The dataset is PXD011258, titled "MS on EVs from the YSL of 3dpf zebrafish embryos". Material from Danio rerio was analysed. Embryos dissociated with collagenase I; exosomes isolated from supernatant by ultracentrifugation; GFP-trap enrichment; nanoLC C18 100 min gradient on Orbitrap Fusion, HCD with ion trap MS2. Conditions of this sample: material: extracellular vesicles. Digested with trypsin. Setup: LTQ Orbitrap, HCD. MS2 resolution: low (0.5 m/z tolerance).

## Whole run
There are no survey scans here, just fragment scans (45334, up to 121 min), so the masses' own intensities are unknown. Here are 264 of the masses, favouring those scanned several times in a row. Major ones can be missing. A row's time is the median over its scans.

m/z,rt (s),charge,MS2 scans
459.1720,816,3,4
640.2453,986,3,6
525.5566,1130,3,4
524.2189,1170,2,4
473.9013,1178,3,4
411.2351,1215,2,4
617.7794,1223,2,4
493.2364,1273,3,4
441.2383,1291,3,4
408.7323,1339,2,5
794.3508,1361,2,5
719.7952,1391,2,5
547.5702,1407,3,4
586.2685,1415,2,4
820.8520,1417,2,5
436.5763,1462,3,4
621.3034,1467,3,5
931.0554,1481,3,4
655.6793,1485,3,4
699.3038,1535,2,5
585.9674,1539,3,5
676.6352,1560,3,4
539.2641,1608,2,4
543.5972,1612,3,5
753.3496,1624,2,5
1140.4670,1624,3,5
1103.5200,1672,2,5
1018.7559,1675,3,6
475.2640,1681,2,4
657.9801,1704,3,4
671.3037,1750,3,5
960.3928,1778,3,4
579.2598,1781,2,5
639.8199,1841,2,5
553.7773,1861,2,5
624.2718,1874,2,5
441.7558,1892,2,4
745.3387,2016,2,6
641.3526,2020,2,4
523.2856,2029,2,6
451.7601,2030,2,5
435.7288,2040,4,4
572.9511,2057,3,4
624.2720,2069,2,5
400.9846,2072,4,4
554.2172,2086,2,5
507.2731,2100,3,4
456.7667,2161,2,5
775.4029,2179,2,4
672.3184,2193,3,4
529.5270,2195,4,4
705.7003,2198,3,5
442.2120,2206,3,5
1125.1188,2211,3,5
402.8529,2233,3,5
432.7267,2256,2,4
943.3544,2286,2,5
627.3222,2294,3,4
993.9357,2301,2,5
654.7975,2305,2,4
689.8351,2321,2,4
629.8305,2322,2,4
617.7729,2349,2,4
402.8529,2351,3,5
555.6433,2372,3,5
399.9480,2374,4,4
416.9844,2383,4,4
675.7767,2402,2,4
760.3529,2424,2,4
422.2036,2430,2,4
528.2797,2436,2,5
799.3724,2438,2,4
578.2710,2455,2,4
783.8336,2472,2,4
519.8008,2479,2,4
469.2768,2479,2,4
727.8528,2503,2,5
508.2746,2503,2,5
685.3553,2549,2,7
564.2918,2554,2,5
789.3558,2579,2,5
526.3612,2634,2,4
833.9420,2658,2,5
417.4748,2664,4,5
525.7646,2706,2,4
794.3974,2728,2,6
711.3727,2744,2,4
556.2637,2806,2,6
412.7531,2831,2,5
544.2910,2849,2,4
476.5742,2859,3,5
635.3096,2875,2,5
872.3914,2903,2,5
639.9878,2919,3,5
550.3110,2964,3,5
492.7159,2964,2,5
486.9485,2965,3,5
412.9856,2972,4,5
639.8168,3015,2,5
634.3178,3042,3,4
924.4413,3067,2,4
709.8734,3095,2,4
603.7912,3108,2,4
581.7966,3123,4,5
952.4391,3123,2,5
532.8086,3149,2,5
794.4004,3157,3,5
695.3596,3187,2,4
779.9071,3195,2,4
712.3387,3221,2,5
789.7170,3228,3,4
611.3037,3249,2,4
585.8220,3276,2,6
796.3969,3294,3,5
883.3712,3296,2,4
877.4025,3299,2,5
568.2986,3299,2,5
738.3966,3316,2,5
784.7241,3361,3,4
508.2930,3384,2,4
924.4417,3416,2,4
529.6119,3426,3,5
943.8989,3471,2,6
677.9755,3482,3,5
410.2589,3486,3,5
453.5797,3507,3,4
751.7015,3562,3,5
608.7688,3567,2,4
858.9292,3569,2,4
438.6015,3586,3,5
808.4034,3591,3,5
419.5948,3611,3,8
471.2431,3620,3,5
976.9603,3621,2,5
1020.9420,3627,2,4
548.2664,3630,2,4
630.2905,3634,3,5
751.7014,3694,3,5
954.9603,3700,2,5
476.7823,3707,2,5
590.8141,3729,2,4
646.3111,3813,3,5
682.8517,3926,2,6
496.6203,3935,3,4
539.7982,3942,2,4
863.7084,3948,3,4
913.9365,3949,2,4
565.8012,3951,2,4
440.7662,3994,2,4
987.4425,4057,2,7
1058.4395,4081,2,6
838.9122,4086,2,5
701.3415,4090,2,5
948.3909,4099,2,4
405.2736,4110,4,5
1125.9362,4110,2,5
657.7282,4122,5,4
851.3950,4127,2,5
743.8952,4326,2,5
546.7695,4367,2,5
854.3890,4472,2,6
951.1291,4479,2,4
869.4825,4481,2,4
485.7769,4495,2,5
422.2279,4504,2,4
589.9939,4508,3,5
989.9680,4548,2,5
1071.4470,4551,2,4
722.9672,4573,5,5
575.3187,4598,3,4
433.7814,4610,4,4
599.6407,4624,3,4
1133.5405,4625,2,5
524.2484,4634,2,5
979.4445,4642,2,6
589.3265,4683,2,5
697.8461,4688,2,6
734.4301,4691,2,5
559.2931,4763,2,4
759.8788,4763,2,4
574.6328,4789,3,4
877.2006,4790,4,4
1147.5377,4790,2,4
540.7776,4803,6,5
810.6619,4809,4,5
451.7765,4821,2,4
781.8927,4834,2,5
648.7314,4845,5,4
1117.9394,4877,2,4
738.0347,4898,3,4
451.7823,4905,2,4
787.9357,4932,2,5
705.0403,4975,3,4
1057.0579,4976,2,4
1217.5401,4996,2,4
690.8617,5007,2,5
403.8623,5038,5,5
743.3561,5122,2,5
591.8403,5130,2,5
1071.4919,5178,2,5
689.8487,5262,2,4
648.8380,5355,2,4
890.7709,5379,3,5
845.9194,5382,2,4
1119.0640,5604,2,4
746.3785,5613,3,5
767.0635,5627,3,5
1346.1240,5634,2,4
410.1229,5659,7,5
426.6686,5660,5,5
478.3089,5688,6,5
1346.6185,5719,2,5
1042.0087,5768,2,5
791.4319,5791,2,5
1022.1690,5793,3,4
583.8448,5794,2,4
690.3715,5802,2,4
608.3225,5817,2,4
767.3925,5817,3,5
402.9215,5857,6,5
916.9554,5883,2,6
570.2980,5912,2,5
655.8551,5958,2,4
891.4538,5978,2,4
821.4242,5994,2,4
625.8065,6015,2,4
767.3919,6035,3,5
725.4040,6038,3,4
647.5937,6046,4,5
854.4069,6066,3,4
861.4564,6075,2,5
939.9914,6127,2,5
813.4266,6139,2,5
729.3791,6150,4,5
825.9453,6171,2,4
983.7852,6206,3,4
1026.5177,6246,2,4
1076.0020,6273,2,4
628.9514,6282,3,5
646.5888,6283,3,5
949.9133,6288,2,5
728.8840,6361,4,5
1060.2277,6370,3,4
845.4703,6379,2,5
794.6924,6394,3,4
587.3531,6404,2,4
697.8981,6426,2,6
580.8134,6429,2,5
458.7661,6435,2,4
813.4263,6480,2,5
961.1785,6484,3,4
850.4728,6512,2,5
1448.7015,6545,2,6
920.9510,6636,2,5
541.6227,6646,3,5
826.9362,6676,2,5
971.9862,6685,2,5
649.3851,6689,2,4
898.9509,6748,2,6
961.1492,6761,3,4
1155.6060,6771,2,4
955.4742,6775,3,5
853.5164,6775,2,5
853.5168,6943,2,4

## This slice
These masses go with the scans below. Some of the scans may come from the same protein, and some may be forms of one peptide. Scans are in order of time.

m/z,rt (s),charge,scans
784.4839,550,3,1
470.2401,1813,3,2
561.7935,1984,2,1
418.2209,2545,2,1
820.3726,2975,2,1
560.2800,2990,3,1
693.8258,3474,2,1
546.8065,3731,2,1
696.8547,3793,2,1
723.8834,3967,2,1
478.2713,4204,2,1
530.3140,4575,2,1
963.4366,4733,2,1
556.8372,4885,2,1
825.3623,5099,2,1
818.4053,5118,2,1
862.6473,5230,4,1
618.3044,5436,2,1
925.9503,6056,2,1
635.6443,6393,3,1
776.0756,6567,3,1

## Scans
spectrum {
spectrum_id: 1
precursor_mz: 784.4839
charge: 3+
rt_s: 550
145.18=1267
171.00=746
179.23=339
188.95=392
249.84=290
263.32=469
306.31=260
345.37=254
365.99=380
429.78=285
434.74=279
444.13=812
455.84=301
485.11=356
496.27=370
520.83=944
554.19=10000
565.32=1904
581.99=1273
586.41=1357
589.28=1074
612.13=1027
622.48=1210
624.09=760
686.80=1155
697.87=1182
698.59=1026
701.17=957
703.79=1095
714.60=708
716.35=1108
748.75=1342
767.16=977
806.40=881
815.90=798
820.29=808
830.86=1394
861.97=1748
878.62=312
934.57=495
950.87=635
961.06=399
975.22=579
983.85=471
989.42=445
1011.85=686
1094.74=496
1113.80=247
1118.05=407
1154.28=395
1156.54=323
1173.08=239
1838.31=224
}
First choice: unidentified

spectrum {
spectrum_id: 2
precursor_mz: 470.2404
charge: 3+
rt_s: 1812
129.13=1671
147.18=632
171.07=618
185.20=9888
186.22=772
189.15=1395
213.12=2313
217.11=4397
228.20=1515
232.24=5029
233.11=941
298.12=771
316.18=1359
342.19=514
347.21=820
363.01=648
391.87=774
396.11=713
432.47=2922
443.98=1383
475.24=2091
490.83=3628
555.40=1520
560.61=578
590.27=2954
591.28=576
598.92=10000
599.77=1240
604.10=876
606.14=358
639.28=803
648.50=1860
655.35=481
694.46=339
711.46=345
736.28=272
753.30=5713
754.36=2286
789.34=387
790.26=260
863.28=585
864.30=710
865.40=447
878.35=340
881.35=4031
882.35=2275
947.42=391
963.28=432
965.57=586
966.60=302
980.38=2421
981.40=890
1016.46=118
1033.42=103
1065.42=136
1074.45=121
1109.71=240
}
First choice: LVSEVQYDKDGR (very strong)
From: Epithelial cell adhesion molecule precursor (epcam, Q568H0)
Annotated peaks: 232.24 y2; 347.21 y3; 475.24 y4; 590.27 y5; 753.30 y6; 881.35 y7; 980.38 y8; 490.83 y8++; 555.40 y9++; 598.92 y10++; 648.50 y11++; 213.12 b2; 736.28 y6-NH3; 864.30 y7-NH3; 185.20 a2; 639.28 y11-H2O++ or b6-NH3; 591.28 y5 iso1; 754.36 y6 iso1; 865.40 y7-NH3 iso1; 882.35 y7 iso1; 981.40 y8 iso1

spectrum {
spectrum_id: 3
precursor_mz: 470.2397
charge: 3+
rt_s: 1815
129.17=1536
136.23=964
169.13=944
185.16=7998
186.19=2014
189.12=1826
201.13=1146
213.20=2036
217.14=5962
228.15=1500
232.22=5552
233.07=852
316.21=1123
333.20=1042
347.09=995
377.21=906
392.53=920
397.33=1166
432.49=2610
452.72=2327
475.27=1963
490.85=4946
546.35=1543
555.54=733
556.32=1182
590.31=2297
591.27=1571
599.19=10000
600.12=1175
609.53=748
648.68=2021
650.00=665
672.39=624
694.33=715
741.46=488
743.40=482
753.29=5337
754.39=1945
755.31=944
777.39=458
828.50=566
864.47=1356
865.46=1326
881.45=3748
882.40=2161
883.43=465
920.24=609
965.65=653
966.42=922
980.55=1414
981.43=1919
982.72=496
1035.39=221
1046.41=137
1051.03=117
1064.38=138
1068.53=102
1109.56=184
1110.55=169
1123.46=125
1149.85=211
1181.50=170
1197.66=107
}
The same precursor as scan 2 and at about the same time. Recurring here: that scan's y5, y6, y7, y8, y8++, y9++, y10++ and y11++.
First choice: LVSEVQYDKDGR (very strong)
From: Epithelial cell adhesion molecule precursor (epcam, Q568H0)
Annotated peaks: 232.22 y2; 347.09 y3; 475.27 y4; 590.31 y5; 753.29 y6; 377.21 y6++; 881.45 y7; 980.55 y8; 490.85 y8++; 1109.56 y9; 555.54 y9++; 599.19 y10++; 648.68 y11++; 213.20 b2; 546.35 y9-H2O++; 185.16 a2; 432.49 y7-H2O++ or y11+++; 136.23 Y immonium; 754.39 y6 iso1; 882.40 y7 iso1

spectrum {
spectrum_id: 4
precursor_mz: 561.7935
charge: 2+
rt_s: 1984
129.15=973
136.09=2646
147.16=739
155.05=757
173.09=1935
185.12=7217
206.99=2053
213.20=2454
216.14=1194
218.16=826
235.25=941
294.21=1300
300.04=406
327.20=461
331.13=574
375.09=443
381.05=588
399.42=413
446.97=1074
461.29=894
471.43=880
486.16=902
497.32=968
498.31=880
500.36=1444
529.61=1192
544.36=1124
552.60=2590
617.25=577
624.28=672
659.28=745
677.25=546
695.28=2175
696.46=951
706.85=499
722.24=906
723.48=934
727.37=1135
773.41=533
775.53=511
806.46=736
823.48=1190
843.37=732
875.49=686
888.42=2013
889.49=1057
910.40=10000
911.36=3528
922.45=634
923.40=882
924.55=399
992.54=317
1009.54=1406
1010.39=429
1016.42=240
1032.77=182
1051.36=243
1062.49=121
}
First choice: LVSQAQSDFK (very strong)
From: DnaJ homolog subfamily C member 3 (dnajc3a, Q6P0U6)
Annotated peaks: 147.16 y1; 294.21 y2; 624.28 y5; 695.28 y6; 823.48 y7; 910.40 y8; 1009.54 y9; 213.20 b2; 129.15 y1-H2O; 806.46 y7-NH3; 992.54 y9-NH3; 185.12 a2; 696.46 y6 iso1; 911.36 y8 iso1; 1010.39 y9 iso1

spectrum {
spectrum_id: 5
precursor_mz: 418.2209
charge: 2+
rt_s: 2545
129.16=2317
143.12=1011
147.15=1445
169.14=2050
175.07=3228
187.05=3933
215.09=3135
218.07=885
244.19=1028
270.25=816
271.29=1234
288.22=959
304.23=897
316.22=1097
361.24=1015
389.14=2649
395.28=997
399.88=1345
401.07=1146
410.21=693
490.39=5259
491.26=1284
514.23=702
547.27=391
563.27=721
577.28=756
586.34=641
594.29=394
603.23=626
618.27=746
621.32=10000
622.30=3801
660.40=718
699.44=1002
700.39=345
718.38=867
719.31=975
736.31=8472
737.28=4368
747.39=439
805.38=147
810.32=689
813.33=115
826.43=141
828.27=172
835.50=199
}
First choice: VDMTTLR (very strong)
From: Matrilin-1 (matn1, A5WWJ4)
Annotated peaks: 175.07 y1; 288.22 y2; 389.14 y3; 490.39 y4; 621.32 y5; 736.31 y6; 215.09 b2; 270.25 y2-H2O; 603.23 y5-H2O; 718.38 y6-H2O; 719.31 y6-NH3; 187.05 a2; 491.26 y4 iso1; 622.30 y5 iso1; 737.28 y6 iso1

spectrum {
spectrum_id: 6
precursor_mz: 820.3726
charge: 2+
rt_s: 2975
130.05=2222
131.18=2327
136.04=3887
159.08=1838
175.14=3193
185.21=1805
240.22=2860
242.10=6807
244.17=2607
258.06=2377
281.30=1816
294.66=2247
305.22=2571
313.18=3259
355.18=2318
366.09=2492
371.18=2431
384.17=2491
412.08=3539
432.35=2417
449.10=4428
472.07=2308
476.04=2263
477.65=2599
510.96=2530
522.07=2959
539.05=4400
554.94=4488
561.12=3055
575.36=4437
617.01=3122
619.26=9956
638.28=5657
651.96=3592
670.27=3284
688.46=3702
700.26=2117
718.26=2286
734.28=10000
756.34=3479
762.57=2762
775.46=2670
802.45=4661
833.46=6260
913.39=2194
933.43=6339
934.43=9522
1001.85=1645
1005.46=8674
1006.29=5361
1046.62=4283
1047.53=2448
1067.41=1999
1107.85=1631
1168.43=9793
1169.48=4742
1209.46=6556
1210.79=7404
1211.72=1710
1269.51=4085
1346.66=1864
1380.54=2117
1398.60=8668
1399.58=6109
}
First choice: IQETYGDVN[Deamidated]GLC[Carbamidomethyl]NR (very strong)
From: Plasma membrane calcium-transporting ATPase 1 isoform X1 (atp2b1a, A0AC58J5Q6)
Annotated peaks: 175.14 y1; 449.10 y3; 619.26 y5; 734.28 y6; 833.46 y7; 1005.46 y9; 1168.43 y10; 1269.51 y11; 1398.60 y12; 700.26 y12++; 242.10 b2; 371.18 b3; 472.07 b4; 1380.54 y12-H2O; 136.04 Y immonium; 1006.29 y9 iso1; 1169.48 y10 iso1; 1399.58 y12 iso1

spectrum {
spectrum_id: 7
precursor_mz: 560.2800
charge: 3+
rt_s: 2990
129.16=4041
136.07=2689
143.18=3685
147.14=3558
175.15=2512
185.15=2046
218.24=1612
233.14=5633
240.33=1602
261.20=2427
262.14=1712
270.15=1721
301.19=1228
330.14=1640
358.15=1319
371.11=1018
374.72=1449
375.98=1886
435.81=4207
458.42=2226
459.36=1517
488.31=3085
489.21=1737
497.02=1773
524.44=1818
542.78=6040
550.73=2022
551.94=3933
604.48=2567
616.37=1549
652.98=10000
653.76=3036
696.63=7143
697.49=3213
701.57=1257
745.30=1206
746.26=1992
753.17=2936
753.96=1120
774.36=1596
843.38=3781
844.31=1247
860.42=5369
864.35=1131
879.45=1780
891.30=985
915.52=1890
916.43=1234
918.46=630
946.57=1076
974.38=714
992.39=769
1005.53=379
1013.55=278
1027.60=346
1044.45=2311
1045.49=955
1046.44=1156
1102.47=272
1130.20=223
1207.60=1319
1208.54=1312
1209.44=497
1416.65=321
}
First choice: SSLSPYEGLEKPESR (very strong)
From: Plasma membrane calcium-transporting ATPase 1 isoform X1 (atp2b1a, A0AC58J5Q6)
Annotated peaks: 175.15 y1; 262.14 y2; 488.31 y4; 616.37 y5; 745.30 y6; 915.52 y8; 458.42 y8++; 1044.45 y9; 1207.60 y10; 604.48 y10++; 652.98 y11++; 435.81 y11+++; 696.63 y12++; 1027.60 y9-NH3; 270.15 b3-H2O; 147.14 a2; 753.17 y13++ or b14++; 136.07 Y immonium; 916.43 y8 iso1; 1045.49 y9 iso1

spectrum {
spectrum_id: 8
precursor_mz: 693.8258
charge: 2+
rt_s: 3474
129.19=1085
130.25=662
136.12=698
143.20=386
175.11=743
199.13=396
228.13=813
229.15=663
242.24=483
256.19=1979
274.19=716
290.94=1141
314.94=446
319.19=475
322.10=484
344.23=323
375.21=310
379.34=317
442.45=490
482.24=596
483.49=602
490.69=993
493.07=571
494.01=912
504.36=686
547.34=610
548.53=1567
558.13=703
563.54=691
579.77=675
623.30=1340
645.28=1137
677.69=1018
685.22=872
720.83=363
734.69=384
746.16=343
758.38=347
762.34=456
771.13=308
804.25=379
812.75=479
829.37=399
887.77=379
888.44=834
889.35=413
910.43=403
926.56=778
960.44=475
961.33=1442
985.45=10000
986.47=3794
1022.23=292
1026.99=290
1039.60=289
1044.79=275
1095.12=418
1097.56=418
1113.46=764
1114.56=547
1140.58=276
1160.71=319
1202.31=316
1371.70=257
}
First choice: SSVQPGWYYSGR (very strong)
From: Hedgehog acyltransferase-like, b (hhatlb, F1QYT4)
Annotated peaks: 319.19 y3; 645.28 y5; 888.44 y7; 985.45 y8; 1113.46 y9; 274.19 b3; 548.53 y9-H2O++; 256.19 b3-H2O; 136.12 Y immonium; 889.35 y7 iso1; 986.47 y8 iso1; 1114.56 y9 iso1

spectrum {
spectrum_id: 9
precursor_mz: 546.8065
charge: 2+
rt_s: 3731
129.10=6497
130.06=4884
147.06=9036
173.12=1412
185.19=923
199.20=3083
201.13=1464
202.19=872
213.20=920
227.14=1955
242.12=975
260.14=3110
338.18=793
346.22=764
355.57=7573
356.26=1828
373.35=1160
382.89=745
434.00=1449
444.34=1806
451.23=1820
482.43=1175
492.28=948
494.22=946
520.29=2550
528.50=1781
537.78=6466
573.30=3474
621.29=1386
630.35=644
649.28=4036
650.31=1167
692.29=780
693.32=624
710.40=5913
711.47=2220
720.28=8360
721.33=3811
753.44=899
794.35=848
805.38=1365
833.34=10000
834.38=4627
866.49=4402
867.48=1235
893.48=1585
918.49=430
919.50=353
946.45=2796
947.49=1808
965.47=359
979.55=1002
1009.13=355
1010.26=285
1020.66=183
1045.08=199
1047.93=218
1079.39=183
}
First choice: [Carbamidomethyl]-DIPEHALLK (moderate) / D[Carbamidomethyl]IPEHALLK (very weak) / [Carbamidomethyl]-DIPHEALLK (very weak)
From: Heterogeneous nuclear ribonucleoprotein U (hnrnpub, Q5RHQ7)
Annotated peaks, taking the likeliest candidate: 147.06 y1; 260.14 y2; 373.35 y3; 444.34 y4; 710.40 y6; 355.57 y6++; 173.12 b1; 649.28 b5; 720.28 b6; 833.34 b7; 946.45 b8; 129.10 y1-H2O; 242.12 y2-H2O; 356.26 y3-NH3; 494.22 b4-H2O; 621.29 a5; 805.38 a7; 918.49 a8; 537.78 precursor-H2O++; 650.31 b5 iso1; 711.47 y6 iso1; 721.33 b6 iso1; 834.38 b7 iso1; 947.49 b8 iso1

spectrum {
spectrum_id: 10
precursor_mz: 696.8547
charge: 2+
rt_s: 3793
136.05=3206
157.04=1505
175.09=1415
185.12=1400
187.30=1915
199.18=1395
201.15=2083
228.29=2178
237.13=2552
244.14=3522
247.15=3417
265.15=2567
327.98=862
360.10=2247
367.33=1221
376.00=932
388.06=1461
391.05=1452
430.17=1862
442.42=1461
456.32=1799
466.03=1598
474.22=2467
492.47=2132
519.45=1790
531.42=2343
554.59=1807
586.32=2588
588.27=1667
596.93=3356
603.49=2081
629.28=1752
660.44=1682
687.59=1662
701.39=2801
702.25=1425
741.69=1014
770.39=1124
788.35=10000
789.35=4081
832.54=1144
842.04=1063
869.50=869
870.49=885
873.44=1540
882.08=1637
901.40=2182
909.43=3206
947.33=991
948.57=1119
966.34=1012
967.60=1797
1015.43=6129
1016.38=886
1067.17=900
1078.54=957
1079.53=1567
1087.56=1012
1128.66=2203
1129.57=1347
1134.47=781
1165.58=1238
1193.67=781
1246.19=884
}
First choice: YTNLIQGWQNR (weak) / YTNLLQGWQNR (weak) / YTLNIQGWQNR (very weak)
From: Oxysterol-binding protein-related protein 10 isoform X1 (osbpl10a, A0AC58HZN2), if the peptide is right
Annotated peaks, taking the likeliest candidate: 175.09 y1; 603.49 y4; 660.44 y5; 788.35 y6; 901.40 y7; 1128.66 y9; 265.15 b2; 492.47 b4; 586.32 y4-NH3; 247.15 b2-H2O; 474.22 b4-H2O; 588.27 b5-NH3; 1087.56 b9-NH3; 237.13 a2; 789.35 y6 iso1; 1129.57 y9 iso1

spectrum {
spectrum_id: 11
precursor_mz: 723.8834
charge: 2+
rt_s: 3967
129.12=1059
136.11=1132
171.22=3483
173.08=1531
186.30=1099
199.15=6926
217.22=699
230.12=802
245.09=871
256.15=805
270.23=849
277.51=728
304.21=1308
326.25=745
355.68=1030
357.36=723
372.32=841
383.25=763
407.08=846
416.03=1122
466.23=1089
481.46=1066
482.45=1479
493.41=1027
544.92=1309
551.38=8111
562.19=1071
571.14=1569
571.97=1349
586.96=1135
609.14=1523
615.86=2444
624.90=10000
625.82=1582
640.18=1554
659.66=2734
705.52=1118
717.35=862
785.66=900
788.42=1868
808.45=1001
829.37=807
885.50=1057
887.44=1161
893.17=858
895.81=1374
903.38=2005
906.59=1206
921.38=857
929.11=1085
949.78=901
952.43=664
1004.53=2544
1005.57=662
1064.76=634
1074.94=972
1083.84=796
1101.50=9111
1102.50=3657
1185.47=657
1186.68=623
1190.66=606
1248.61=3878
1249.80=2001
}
First choice: VVFPTDENLKER (very strong)
From: Heterogeneous nuclear ribonucleoprotein U (hnrnpub, Q5RHQ7)
Annotated peaks: 304.21 y2; 903.38 y7; 1004.53 y8; 1101.50 y9; 551.38 y9++; 1248.61 y10; 624.90 y10++; 199.15 b2; 171.22 a2; 788.42 y6 or b7; 885.50 y7-H2O or b8-NH3; 1005.57 y8 iso1; 1102.50 y9 iso1; 1249.80 y10 iso1

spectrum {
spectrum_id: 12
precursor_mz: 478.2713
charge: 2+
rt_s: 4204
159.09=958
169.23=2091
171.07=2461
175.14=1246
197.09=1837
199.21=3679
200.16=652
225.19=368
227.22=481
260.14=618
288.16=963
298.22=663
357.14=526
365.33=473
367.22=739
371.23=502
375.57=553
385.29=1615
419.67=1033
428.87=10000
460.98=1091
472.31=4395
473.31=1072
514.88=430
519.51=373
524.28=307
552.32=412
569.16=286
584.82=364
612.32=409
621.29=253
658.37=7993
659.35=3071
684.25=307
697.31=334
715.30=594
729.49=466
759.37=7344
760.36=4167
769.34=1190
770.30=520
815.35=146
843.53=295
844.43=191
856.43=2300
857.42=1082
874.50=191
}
First choice: VPTWSPLR (very strong)
From: Interleukin enhancer-binding factor 3 homolog (ilf3, Q6NXA4)
Annotated peaks: 175.14 y1; 288.16 y2; 385.29 y3; 472.31 y4; 658.37 y5; 759.37 y6; 856.43 y7; 428.87 y7++; 197.09 b2; 298.22 b3; 367.22 y3-H2O; 169.23 a2; 159.09 W immonium; 473.31 y4 iso1; 659.35 y5 iso1; 760.36 y6 iso1; 857.42 y7 iso1

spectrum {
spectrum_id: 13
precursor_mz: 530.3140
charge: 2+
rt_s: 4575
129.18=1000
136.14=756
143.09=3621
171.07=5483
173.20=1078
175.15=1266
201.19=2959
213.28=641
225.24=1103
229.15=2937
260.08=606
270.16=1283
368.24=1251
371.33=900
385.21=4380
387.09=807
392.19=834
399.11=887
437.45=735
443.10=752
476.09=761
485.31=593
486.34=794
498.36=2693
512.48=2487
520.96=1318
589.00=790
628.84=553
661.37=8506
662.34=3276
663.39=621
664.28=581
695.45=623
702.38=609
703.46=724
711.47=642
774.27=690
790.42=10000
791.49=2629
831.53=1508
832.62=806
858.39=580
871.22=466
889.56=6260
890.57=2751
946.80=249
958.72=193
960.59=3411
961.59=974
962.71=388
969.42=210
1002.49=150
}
First choice: VAVEYIPLR (very strong)
From: Delta(24)-sterol reductase (dhcr24, Q5PRC9)
Annotated peaks: 175.15 y1; 385.21 y3; 498.36 y4; 661.37 y5; 790.42 y6; 889.56 y7; 960.59 y8; 171.07 b2; 270.16 b3; 399.11 b4; 368.24 y3-NH3; 143.09 a2; 136.14 Y immonium; 662.34 y5 iso1; 791.49 y6 iso1; 890.57 y7 iso1; 961.59 y8 iso1

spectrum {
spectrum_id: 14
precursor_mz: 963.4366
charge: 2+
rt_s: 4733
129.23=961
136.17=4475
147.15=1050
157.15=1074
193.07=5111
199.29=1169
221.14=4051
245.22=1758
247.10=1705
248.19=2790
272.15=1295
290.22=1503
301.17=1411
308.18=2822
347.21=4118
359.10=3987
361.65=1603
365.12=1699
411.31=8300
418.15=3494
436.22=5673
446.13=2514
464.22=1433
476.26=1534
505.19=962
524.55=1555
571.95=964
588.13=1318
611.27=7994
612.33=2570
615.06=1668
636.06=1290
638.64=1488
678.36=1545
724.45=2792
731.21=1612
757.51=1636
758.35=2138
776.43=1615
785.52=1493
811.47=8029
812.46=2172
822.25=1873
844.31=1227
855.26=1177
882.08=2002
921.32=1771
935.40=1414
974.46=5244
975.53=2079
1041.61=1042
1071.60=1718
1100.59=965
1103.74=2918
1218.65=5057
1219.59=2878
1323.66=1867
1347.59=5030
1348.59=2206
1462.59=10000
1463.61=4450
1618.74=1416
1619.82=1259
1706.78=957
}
First choice: GYSGVDEDEYSISIYTK (very strong)
From: Mucolipin-2 (mcoln2, Q803Y8)
Annotated peaks: 147.15 y1; 248.19 y2; 411.31 y3; 611.27 y5; 724.45 y6; 811.47 y7; 974.46 y8; 1218.65 y10; 1347.59 y11; 1462.59 y12; 1618.74 y14; 221.14 b2; 308.18 b3; 365.12 b4; 464.22 b5; 290.22 b3-H2O; 347.21 b4-H2O; 193.07 a2; 436.22 a5; 935.40 y16++ or b9-NH3; 136.17 Y immonium; 612.33 y5 iso1; 812.46 y7 iso1; 975.53 y8 iso1; 1219.59 y10 iso1; 1348.59 y11 iso1; 1463.61 y12 iso1; 1619.82 y14 iso1

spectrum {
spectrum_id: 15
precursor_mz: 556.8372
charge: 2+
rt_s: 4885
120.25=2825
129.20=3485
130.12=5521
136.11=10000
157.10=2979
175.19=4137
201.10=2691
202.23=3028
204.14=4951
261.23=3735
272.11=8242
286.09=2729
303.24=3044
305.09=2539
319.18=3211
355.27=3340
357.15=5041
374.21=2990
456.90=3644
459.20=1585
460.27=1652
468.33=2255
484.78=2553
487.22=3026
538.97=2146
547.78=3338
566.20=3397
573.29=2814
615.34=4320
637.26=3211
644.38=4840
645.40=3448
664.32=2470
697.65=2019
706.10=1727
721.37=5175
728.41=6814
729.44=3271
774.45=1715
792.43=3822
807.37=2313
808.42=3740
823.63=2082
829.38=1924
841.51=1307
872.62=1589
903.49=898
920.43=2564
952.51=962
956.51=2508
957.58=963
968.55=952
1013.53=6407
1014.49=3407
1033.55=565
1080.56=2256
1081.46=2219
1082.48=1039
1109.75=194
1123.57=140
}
First choice: VGDIIQIINK (very strong)
From: Peripheral plasma membrane protein CASK (caska, A0A8M6Z0S9)
Annotated peaks: 261.23 y2; 374.21 y3; 487.22 y4; 615.34 y5; 728.41 y6; 841.51 y7; 956.51 y8; 1013.53 y9; 157.10 b2; 272.11 b3; 721.37 b7-H2O; 129.20 a2 or y1-H2O; 357.15 a4 or y3-NH3; 547.78 precursor-H2O++; 729.44 y6 iso1; 957.58 y8 iso1; 1014.49 y9 iso1

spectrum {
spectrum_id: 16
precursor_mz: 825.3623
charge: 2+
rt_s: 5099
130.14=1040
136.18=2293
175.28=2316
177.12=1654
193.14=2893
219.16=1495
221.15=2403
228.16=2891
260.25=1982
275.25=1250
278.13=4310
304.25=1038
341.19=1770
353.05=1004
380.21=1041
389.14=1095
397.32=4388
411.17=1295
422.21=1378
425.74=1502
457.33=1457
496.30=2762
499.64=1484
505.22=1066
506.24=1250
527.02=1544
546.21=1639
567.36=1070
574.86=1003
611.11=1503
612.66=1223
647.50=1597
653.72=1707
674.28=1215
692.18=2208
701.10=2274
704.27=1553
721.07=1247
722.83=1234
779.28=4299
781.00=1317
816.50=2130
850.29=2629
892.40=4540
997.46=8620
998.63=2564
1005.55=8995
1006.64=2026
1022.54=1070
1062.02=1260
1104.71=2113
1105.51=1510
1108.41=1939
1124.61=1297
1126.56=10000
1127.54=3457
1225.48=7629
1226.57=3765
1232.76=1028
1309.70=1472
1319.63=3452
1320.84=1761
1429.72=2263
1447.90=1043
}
First choice: GYGFVEFEC[Carbamidomethyl]DEVAK (very strong)
From: MKI67 FHA domain-interacting nucleolar phosphoprotein (nifk, Q8JIY8)
Annotated peaks: 850.29 y7; 425.74 y7++; 997.46 y8; 1126.56 y9; 1225.48 y10; 1429.72 y12; 221.15 b2; 278.13 b3; 130.14 y1-NH3; 704.27 y6-NH3; 1108.41 y9-H2O; 260.25 b3-H2O; 506.24 b5-H2O; 193.14 a2; 397.32 a4; 496.30 a5; 816.50 precursor-H2O++; 136.18 Y immonium; 998.63 y8 iso1; 1127.54 y9 iso1; 1226.57 y10 iso1

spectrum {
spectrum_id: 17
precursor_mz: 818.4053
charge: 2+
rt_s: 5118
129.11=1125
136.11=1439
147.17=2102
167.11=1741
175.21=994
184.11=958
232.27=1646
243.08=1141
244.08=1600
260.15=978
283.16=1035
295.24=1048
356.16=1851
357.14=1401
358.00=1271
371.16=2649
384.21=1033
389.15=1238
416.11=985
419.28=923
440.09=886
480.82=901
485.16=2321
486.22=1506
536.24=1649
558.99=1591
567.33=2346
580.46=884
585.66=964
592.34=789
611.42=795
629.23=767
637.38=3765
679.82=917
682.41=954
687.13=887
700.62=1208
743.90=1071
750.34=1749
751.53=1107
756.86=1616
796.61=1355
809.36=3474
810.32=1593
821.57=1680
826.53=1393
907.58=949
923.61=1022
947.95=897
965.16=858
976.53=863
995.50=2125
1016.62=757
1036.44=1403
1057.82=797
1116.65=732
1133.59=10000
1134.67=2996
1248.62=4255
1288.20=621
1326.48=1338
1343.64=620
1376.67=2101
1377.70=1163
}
First choice: QMQDPNTAITFLEK (very strong)
From: 26S proteasome non-ATPase regulatory subunit 13 (psmd13, Q7ZU69)
Annotated peaks: 147.17 y1; 389.15 y3; 536.24 y4; 637.38 y5; 750.34 y6; 821.57 y7; 1036.44 y9; 1133.59 y10; 567.33 y10++; 1248.62 y11; 1376.67 y12; 260.15 b2; 129.11 y1-H2O; 1116.65 y10-NH3; 243.08 b2-NH3; 485.16 b4-H2O; 1343.64 b12-NH3; 371.16 b3-NH3 or y3-H2O; 809.36 precursor-H2O++; 751.53 y6 iso1; 1134.67 y10 iso1; 1377.70 y12 iso1

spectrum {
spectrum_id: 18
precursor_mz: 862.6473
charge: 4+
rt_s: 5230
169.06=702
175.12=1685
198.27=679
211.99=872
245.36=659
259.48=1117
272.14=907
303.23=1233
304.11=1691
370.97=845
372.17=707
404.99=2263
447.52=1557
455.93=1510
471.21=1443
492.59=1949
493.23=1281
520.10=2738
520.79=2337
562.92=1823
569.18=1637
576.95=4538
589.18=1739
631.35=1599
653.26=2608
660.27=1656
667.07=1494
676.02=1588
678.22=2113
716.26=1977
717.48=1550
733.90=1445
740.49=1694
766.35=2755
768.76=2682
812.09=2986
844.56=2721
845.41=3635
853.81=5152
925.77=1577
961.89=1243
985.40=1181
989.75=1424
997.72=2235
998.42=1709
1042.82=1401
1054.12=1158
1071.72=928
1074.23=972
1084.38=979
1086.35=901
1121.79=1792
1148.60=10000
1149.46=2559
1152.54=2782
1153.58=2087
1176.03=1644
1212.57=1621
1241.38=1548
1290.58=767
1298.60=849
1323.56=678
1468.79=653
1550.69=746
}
First choice: TAGHGTQKEEIPDEELEELEDLDEIDHAER (very strong)
From: Plasma membrane calcium-transporting ATPase 1 isoform X1 (atp2b1a, A0AC58J5Q6)
Annotated peaks: 175.12 y1; 304.11 y2; 740.49 y6; 370.97 y6++; 1212.57 y10; 733.90 y18+++; 1148.60 y19++; 766.35 y19+++; 653.26 b7; 455.93 b9++; 1152.54 b11; 576.95 b11++; 812.09 b15++; 997.72 b18++; 1054.12 b19++; 1176.03 b21++; 1290.58 b23++; 1468.79 b26++; 1323.56 y11-H2O; 211.99 b3-H2O; 1153.58 b11 iso1

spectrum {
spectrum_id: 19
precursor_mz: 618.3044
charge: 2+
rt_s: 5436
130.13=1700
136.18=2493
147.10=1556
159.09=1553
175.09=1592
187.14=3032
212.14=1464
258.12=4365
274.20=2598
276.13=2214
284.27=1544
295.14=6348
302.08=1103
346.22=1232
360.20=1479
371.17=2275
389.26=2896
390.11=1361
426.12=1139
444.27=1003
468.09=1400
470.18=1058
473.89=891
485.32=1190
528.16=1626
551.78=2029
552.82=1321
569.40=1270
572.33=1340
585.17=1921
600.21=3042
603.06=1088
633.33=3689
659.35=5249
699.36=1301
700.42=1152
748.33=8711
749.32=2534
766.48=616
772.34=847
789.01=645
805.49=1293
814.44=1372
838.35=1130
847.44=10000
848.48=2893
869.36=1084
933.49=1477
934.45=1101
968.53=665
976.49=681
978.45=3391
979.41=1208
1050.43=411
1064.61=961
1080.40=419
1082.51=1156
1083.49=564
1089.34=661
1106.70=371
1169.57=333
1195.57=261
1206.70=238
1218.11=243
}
First choice: EGAMVDMLLEK (very strong)
From: Flotillin (flot1b, Q6TH07)
Annotated peaks: 147.10 y1; 276.13 y2; 389.26 y3; 633.33 y5; 748.33 y6; 847.44 y7; 978.45 y8; 1106.70 y10; 187.14 b2; 258.12 b3; 1089.34 b10; 485.32 y4-NH3; 470.18 b5-H2O; 585.17 b6-H2O; 159.09 a2; 371.17 b4-H2O or y3-H2O; 749.32 y6 iso1; 848.48 y7 iso1; 979.41 y8 iso1

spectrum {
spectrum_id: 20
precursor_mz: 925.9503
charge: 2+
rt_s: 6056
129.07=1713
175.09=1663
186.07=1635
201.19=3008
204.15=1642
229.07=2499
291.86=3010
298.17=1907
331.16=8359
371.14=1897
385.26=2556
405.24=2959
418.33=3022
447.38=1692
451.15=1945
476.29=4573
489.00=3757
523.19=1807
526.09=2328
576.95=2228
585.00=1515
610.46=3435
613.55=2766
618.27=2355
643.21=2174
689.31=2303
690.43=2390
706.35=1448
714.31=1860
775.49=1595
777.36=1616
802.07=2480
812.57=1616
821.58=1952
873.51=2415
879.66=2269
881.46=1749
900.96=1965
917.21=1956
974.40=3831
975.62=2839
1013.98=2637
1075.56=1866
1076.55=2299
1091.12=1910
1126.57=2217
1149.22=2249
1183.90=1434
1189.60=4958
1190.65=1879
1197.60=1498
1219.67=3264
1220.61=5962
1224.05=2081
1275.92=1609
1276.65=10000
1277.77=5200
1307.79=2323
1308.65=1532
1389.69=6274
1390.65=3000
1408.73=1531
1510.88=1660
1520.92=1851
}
First choice: AVC[Carbamidomethyl]MLSNTTAIAEAWGR (very strong)
From: a variant or close relative of Tubulin alpha chain (tuba1a, Q6NWK7)
Annotated peaks: 175.09 y1; 418.33 y3; 618.27 y5; 689.31 y6; 873.51 y8; 974.40 y9; 1075.56 y10; 1189.60 y11; 1276.65 y12; 1389.69 y13; 331.16 b3; 881.46 y16-H2O++; 917.21 precursor-H2O++; 1190.65 y11 iso1; 1277.77 y12 iso1; 1390.65 y13 iso1

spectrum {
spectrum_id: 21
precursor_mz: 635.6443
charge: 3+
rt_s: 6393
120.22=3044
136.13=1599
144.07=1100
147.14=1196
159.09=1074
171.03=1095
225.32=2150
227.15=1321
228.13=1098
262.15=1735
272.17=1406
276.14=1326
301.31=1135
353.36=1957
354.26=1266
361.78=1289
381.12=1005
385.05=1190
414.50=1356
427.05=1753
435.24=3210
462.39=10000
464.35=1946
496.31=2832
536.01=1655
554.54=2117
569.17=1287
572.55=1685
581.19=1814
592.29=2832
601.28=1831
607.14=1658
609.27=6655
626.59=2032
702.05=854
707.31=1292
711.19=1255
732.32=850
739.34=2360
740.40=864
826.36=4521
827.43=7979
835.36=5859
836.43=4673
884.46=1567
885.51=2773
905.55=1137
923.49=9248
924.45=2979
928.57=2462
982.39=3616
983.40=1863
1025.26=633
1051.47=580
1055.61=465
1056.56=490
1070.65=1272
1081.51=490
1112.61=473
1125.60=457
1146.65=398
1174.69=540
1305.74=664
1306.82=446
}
First choice: GADHDLPEFPSFFQVAK (very strong)
From: Poly [ADP-ribose] polymerase (parp4, A0A8M6Z886)
Annotated peaks: 147.14 y1; 159.09 y3++; 592.29 y5; 739.34 y6; 826.36 y7; 923.49 y8; 462.39 y8++; 1070.65 y9; 536.01 y9++; 381.12 b4; 609.27 b6; 835.36 b8; 982.39 b9; 1051.47 a10; 120.22 F immonium; 740.40 y6 iso1; 983.40 b9 iso1

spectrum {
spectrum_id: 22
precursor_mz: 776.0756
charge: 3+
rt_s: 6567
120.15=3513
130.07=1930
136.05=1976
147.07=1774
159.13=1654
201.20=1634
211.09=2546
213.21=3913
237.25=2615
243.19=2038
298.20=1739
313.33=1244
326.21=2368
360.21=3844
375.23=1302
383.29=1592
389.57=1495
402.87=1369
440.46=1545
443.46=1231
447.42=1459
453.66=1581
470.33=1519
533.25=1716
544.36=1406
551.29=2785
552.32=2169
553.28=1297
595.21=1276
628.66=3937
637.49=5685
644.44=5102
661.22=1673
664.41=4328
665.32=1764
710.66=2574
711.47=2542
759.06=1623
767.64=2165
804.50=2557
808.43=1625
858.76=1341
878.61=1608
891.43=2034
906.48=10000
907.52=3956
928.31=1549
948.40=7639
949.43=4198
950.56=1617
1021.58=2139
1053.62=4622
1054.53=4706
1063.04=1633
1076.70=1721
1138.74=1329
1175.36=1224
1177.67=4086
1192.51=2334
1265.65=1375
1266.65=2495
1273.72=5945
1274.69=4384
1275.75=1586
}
First choice: VHVSQILEFPDIGSC[Carbamidomethyl]PTSVLK (very strong)
From: Protein RRP5 homolog (pdcd11, A0A8M1NCQ8)
Annotated peaks: 147.07 y1; 644.44 y6; 804.50 y7; 402.87 y7++; 891.43 y8; 948.40 y9; 1273.72 y12; 637.49 y12++; 237.25 b2; 551.29 b5; 664.41 b6; 906.48 b8; 1053.62 b9; 1265.65 b11; 243.19 y2-NH3; 533.25 b5-H2O; 120.15 F immonium; 665.32 b6 iso1; 907.52 b8 iso1; 949.43 y9 iso1; 1274.69 y12 iso1

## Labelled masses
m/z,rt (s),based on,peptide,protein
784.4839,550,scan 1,unknown,-
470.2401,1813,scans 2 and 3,LVSEVQYDKDGR,epcam
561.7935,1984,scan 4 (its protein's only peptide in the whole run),LVSQAQSDFK,dnajc3a (rests on one peptide)
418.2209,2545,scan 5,VDMTTLR,matn1
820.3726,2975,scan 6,IQETYGDVN[Deamidated]GLC[Carbamidomethyl]NR,atp2b1a
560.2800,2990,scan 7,SSLSPYEGLEKPESR,atp2b1a
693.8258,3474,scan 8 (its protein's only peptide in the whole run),SSVQPGWYYSGR,hhatlb (rests on one peptide)
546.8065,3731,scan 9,[Carbamidomethyl]-DIPEHALLK (site uncertain),hnrnpub
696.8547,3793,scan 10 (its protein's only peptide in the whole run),YTNLIQGWQNR (only a guess),"osbpl10a, if the peptide is right (rests on one peptide)"
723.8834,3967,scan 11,VVFPTDENLKER,hnrnpub
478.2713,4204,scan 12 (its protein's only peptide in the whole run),VPTWSPLR,ilf3 (rests on one peptide)
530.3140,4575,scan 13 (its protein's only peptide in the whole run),VAVEYIPLR,dhcr24 (rests on one peptide)
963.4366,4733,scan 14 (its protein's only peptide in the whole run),GYSGVDEDEYSISIYTK,mcoln2 (rests on one peptide)
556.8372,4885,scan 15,VGDIIQIINK,caska
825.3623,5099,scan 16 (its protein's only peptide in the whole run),GYGFVEFEC[Carbamidomethyl]DEVAK,nifk (rests on one peptide)
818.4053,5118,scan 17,QMQDPNTAITFLEK,psmd13
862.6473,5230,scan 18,TAGHGTQKEEIPDEELEELEDLDEIDHAER,atp2b1a
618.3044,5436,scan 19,EGAMVDMLLEK,flot1b
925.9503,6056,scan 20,AVC[Carbamidomethyl]MLSNTTAIAEAWGR,a variant or close relative of tuba1a
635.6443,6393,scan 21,GADHDLPEFPSFFQVAK,parp4
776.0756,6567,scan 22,VHVSQILEFPDIGSC[Carbamidomethyl]PTSVLK,pdcd11

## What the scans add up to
- Scans 6, 7 and 18: 3 peptides of Plasma membrane calcium-transporting ATPase 1 isoform X1 (atp2b1a, A0AC58J5Q6). These scans cover residues 44-57, 1071-1100 and 1157-1171 of its 1257 residues.
- Scans 9 and 11: 2 peptides of Heterogeneous nuclear ribonucleoprotein U (hnrnpub, Q5RHQ7). These scans cover residues 522-533 and 544-552 of its 796 residues.